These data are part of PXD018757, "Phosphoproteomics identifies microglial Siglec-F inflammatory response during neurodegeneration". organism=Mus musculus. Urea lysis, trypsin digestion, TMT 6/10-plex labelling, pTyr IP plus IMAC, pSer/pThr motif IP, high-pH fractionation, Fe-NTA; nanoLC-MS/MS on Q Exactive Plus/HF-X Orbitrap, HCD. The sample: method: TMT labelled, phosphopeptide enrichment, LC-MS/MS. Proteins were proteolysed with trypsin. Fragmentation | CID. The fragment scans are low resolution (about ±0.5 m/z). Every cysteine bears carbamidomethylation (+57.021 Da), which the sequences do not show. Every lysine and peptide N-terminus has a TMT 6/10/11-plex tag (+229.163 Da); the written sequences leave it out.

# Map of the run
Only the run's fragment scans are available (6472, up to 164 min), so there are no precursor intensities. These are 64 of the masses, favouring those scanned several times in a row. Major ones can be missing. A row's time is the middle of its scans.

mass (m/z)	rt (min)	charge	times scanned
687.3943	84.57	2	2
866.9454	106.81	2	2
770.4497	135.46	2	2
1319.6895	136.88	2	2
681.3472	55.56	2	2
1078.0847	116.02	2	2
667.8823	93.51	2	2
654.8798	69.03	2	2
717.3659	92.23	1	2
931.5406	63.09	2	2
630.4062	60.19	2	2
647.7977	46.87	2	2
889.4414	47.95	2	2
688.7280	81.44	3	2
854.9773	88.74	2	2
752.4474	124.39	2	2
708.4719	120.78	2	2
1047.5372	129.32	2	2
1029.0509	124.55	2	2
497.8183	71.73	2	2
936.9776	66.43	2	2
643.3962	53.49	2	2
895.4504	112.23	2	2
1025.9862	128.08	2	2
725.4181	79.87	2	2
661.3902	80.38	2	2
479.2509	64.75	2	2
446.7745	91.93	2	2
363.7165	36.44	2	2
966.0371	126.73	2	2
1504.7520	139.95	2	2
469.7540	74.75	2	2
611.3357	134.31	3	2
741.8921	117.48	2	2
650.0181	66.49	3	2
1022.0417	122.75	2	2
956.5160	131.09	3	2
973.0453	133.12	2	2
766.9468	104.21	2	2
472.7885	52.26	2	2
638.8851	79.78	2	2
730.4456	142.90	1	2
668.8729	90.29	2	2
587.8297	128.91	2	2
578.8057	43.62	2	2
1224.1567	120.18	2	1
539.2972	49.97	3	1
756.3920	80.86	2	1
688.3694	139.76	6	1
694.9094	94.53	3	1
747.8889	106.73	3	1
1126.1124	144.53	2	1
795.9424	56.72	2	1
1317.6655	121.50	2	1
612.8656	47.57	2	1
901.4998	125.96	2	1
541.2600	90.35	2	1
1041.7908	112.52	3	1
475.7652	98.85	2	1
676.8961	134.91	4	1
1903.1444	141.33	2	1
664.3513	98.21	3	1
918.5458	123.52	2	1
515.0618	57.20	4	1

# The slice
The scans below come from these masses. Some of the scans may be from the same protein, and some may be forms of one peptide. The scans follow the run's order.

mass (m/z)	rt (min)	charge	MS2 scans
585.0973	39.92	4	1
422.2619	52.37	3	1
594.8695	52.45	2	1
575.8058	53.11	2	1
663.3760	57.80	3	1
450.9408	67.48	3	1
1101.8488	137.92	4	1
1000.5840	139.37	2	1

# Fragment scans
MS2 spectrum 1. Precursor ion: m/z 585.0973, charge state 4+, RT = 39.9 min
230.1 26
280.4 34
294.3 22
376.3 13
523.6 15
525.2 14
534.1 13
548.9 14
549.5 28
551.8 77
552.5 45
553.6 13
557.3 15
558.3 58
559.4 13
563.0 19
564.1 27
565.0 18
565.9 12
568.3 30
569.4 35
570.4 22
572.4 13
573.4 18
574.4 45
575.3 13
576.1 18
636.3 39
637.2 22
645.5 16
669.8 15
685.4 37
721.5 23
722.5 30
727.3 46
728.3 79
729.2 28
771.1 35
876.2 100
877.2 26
Possible sequences: {"KPLGSSTAAPQRPIATQR": 0.65, "something unlisted": 0.35}
Protein: Microtubule-associated protein RP/EB family member 1 (Mapre1, Q61166), if the peptide is right
Fragment ions:
230.1 26 unassigned
280.4 34 unassigned
294.3 22 b1++
376.3 13 unassigned
523.6 15 unassigned
525.2 14 unassigned
534.1 13 y9++
548.9 14 unassigned
549.5 28 unassigned
551.8 77 b12+++
552.5 45 unassigned
553.6 13 unassigned
557.3 15 unassigned
558.3 58 unassigned
559.4 13 unassigned
563.0 19 unassigned
564.1 27 unassigned
565.0 18 unassigned
565.9 12 unassigned
568.3 30 unassigned
569.4 35 y10++
570.4 22 unassigned
572.4 13 unassigned
573.4 18 unassigned
574.4 45 unassigned
575.3 13 unassigned
576.1 18 unassigned
636.3 39 b9++
637.2 22 unassigned
645.5 16 b15+++
669.8 15 unassigned
685.4 37 y6
721.5 23 unassigned
722.5 30 unassigned
727.3 46 unassigned
728.3 79 unassigned
729.2 28 unassigned
771.1 35 y15++
876.2 100 y17++
877.2 26 unassigned

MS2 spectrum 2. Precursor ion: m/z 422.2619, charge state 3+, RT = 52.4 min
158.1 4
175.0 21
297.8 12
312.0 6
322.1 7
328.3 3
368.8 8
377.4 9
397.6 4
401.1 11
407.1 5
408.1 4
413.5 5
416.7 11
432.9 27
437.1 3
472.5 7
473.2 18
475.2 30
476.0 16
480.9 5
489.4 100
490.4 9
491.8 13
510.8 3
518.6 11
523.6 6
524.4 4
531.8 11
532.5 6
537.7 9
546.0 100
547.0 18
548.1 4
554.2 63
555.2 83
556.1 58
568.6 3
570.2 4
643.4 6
Possible sequences: no confident match

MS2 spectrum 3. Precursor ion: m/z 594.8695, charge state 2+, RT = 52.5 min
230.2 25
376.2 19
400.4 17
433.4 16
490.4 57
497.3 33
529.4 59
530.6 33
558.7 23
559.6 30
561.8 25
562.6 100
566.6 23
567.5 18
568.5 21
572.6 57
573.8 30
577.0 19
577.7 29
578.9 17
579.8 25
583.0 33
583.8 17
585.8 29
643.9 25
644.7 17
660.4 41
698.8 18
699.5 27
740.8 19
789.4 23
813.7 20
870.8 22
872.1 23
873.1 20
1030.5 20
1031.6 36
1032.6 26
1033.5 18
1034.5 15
Possible sequences: {"GIEAVGGK": 0.75, "something unlisted": 0.25}
Protein: Cytochrome b-c1 complex subunit 2, mitochondrial (Uqcrc2, Q9DB77), if the peptide is right
Fragment ions:
230.2 25 unassigned
376.2 19 y1
400.4 17 b2
433.4 16 y2
490.4 57 y3
497.3 33 unassigned
529.4 59 b3
530.6 33 unassigned
558.7 23 unassigned
559.6 30 unassigned
561.8 25 unassigned
562.6 100 unassigned
566.6 23 unassigned
567.5 18 unassigned
568.5 21 unassigned
572.6 57 unassigned
573.8 30 unassigned
577.0 19 unassigned
577.7 29 unassigned
578.9 17 unassigned
579.8 25 unassigned
583.0 33 unassigned
583.8 17 unassigned
585.8 29 precursor-H2O++
643.9 25 unassigned
644.7 17 unassigned
660.4 41 y5
698.8 18 unassigned
699.5 27 b5
740.8 19 unassigned
789.4 23 y6
813.7 20 unassigned
870.8 22 unassigned
872.1 23 unassigned
873.1 20 unassigned
1030.5 20 unassigned
1031.6 36 unassigned
1032.6 26 unassigned
1033.5 18 unassigned
1034.5 15 unassigned

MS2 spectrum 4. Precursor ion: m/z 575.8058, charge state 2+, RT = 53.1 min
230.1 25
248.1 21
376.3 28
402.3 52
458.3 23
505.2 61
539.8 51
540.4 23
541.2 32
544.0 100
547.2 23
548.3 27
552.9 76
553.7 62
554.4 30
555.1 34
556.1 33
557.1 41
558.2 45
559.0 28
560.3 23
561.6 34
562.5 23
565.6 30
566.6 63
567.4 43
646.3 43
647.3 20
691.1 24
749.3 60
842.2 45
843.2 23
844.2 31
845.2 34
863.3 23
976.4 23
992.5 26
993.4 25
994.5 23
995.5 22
Possible sequences: {"DLSTQAMR": 0.35, "CDVTSALR": 0.30, "something unlisted": 0.35}
Protein: BTB/POZ domain-containing protein 16 (Btbd16, E9Q173), if the peptide is right
Fragment ions (first sequence):
230.1 25 unassigned
248.1 21 unassigned
376.3 28 unassigned
402.3 52 unassigned
458.3 23 b2
505.2 61 y4
539.8 51 unassigned
540.4 23 unassigned
541.2 32 unassigned
544.0 100 unassigned
547.2 23 unassigned
548.3 27 unassigned
552.9 76 unassigned
553.7 62 unassigned
554.4 30 unassigned
555.1 34 unassigned
556.1 33 unassigned
557.1 41 unassigned
558.2 45 unassigned
559.0 28 unassigned
560.3 23 unassigned
561.6 34 unassigned
562.5 23 unassigned
565.6 30 unassigned
566.6 63 precursor-H2O++
567.4 43 unassigned
646.3 43 b4
647.3 20 b4 isotope
691.1 24 unassigned
749.3 60 unassigned
842.2 45 unassigned
843.2 23 unassigned
844.2 31 unassigned
845.2 34 unassigned
863.3 23 unassigned
976.4 23 b7
992.5 26 unassigned
993.4 25 unassigned
994.5 23 unassigned
995.5 22 unassigned

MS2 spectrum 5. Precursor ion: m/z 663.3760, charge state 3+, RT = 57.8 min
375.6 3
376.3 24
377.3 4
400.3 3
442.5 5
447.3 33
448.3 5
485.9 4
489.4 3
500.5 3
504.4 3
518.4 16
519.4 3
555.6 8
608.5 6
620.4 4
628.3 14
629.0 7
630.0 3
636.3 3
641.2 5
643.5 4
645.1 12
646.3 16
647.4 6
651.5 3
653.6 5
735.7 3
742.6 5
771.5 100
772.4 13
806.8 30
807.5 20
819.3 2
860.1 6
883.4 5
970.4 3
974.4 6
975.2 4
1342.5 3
Possible sequences: {"AVAQGNLSSADVQAAK": 0.99}
Protein: Cytochrome b-c1 complex subunit 2, mitochondrial (Uqcrc2, Q9DB77)
Fragment ions:
375.6 3 unassigned
376.3 24 y1
377.3 4 y1 isotope
400.3 3 b2
442.5 5 unassigned
447.3 33 y2
448.3 5 y2 isotope
485.9 4 b8++
489.4 3 unassigned
500.5 3 unassigned
504.4 3 unassigned
518.4 16 y3
519.4 3 y3 isotope
555.6 8 unassigned
608.5 6 unassigned
620.4 4 unassigned
628.3 14 y4-H2O or a5
629.0 7 unassigned
630.0 3 unassigned
636.3 3 unassigned
641.2 5 unassigned
643.5 4 unassigned
645.1 12 unassigned
646.3 16 y4
647.4 6 y4 isotope
651.5 3 unassigned
653.6 5 unassigned
735.7 3 unassigned
742.6 5 unassigned
771.5 100 b14++
772.4 13 unassigned
806.8 30 b15++
807.5 20 unassigned
819.3 2 unassigned
860.1 6 unassigned
883.4 5 b7
970.4 3 b8
974.4 6 unassigned
975.2 4 unassigned
1342.5 3 b12

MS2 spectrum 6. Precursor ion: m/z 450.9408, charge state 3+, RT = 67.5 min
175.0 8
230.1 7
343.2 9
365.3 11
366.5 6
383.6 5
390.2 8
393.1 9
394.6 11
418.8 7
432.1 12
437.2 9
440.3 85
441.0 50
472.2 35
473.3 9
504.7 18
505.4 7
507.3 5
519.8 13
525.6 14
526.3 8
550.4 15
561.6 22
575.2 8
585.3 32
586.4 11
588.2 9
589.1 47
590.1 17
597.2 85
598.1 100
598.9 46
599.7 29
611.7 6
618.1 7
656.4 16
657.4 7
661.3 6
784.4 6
Possible sequences: no reliable match

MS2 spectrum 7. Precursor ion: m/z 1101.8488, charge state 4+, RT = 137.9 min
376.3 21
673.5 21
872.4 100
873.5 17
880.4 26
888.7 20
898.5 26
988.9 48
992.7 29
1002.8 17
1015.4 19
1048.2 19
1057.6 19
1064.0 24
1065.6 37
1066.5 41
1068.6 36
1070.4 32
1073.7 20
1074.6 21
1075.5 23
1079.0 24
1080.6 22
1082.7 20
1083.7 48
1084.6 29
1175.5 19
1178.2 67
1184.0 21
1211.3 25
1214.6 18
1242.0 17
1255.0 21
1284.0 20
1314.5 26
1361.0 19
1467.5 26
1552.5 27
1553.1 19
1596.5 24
Possible sequences: {"QVHDEEVAELLATLQASSQAAAEVDVAVAKPDLTSALR": 0.90}
Protein: Alpha-internexin (Ina, P46660)
Fragment ions:
376.3 21 unassigned
673.5 21 unassigned
872.4 100 y8
873.5 17 y8 isotope
880.4 26 unassigned
888.7 20 unassigned
898.5 26 unassigned
988.9 48 b16++
992.7 29 y17++
1002.8 17 unassigned
1015.4 19 unassigned
1048.2 19 unassigned
1057.6 19 unassigned
1064.0 24 y19++
1065.6 37 unassigned
1066.5 41 b7
1068.6 36 unassigned
1070.4 32 unassigned
1073.7 20 unassigned
1074.6 21 unassigned
1075.5 23 unassigned
1079.0 24 unassigned
1080.6 22 unassigned
1082.7 20 unassigned
1083.7 48 unassigned
1084.6 29 unassigned
1175.5 19 b20++
1178.2 67 unassigned
1184.0 21 unassigned
1211.3 25 b21++
1214.6 18 y22++
1242.0 17 unassigned
1255.0 21 unassigned
1284.0 20 unassigned
1314.5 26 y24++
1361.0 19 b24++
1467.5 26 unassigned
1552.5 27 unassigned
1553.1 19 b28++
1596.5 24 unassigned

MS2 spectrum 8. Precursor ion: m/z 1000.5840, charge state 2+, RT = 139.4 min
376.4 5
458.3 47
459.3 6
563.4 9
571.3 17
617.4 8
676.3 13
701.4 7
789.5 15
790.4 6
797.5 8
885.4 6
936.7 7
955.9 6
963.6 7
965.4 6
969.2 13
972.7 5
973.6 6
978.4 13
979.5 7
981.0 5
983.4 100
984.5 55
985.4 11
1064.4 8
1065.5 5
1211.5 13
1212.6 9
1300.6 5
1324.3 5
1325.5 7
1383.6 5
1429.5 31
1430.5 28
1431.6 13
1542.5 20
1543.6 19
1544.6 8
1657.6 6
Possible sequences: {"SVFIIFFQGDQLK": 0.90}
Protein: V-type proton ATPase 116 kDa subunit a 1 (Atp6v0a1, Q9Z1G4)
Fragment ions:
376.4 5 y1
458.3 47 unassigned
459.3 6 unassigned
563.4 9 b3
571.3 17 unassigned
617.4 8 y3
676.3 13 b4
701.4 7 unassigned
789.5 15 y5 or b5
790.4 6 unassigned
797.5 8 unassigned
885.4 6 unassigned
936.7 7 b6
955.9 6 unassigned
963.6 7 unassigned
965.4 6 unassigned
969.2 13 unassigned
972.7 5 unassigned
973.6 6 unassigned
978.4 13 unassigned
979.5 7 unassigned
981.0 5 unassigned
983.4 100 unassigned
984.5 55 unassigned
985.4 11 unassigned
1064.4 8 y7
1065.5 5 unassigned
1211.5 13 y8 or b8
1212.6 9 unassigned
1300.6 5 unassigned
1324.3 5 unassigned
1325.5 7 unassigned
1383.6 5 b10
1429.5 31 unassigned
1430.5 28 unassigned
1431.6 13 unassigned
1542.5 20 unassigned
1543.6 19 unassigned
1544.6 8 unassigned
1657.6 6 unassigned

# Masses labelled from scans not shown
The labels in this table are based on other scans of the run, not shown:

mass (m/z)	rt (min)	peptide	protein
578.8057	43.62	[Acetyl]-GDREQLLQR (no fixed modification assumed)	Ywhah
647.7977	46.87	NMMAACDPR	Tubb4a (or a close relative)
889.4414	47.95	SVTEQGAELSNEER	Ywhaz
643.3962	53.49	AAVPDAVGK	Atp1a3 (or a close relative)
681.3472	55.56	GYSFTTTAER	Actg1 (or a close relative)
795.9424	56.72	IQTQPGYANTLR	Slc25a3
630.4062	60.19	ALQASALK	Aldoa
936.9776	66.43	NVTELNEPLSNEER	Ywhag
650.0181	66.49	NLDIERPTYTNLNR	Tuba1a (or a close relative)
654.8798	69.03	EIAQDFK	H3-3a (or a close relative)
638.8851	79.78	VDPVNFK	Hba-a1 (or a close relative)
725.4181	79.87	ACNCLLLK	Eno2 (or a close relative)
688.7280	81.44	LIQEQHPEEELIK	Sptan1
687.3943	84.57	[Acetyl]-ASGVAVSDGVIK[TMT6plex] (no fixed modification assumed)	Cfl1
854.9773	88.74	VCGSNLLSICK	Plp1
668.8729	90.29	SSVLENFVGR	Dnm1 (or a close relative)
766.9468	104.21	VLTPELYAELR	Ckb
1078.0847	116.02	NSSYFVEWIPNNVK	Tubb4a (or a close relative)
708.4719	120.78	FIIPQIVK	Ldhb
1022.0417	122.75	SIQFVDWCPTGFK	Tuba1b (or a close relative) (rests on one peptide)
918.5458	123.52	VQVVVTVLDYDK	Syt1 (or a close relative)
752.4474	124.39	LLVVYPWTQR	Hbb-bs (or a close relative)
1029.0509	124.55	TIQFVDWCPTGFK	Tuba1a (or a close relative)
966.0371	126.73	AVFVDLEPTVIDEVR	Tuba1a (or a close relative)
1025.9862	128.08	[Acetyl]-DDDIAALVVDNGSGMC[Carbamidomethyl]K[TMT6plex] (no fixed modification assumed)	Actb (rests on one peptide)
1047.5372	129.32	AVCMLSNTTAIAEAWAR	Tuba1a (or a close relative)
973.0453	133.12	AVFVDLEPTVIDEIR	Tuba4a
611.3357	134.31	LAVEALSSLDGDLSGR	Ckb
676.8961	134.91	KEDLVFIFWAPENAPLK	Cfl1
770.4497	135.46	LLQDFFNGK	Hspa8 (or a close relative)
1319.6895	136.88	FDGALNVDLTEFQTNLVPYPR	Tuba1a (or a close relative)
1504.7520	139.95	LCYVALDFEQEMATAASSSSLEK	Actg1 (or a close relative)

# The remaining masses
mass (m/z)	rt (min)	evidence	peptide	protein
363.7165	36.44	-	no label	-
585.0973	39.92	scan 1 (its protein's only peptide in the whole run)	KPLGSSTAAPQRPIATQR (uncertain)	Mapre1, if the peptide is right (rests on one peptide)
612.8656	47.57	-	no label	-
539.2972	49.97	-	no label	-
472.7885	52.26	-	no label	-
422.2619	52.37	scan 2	no label	-
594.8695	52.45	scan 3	GIEAVGGK (uncertain)	Uqcrc2, if the peptide is right
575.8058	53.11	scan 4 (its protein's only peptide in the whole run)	DLSTQAMR (only a guess)	Btbd16, if the peptide is right (rests on one peptide)
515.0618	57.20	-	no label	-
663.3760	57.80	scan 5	AVAQGNLSSADVQAAK	Uqcrc2
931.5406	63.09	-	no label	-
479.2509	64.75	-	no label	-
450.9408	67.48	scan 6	no label	-
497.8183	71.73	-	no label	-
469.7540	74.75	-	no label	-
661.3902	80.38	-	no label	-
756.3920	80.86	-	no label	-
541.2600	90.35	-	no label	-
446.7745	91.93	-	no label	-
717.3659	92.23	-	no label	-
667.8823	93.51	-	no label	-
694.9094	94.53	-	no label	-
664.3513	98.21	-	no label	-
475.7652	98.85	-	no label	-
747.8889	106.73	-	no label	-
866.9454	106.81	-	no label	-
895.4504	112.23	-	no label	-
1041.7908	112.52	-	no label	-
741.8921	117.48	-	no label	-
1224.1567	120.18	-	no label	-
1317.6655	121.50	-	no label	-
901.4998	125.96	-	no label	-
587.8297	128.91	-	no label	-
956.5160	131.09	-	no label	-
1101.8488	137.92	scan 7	QVHDEEVAELLATLQASSQAAAEVDVAVAKPDLTSALR	Ina
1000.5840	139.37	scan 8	SVFIIFFQGDQLK	Atp6v0a1
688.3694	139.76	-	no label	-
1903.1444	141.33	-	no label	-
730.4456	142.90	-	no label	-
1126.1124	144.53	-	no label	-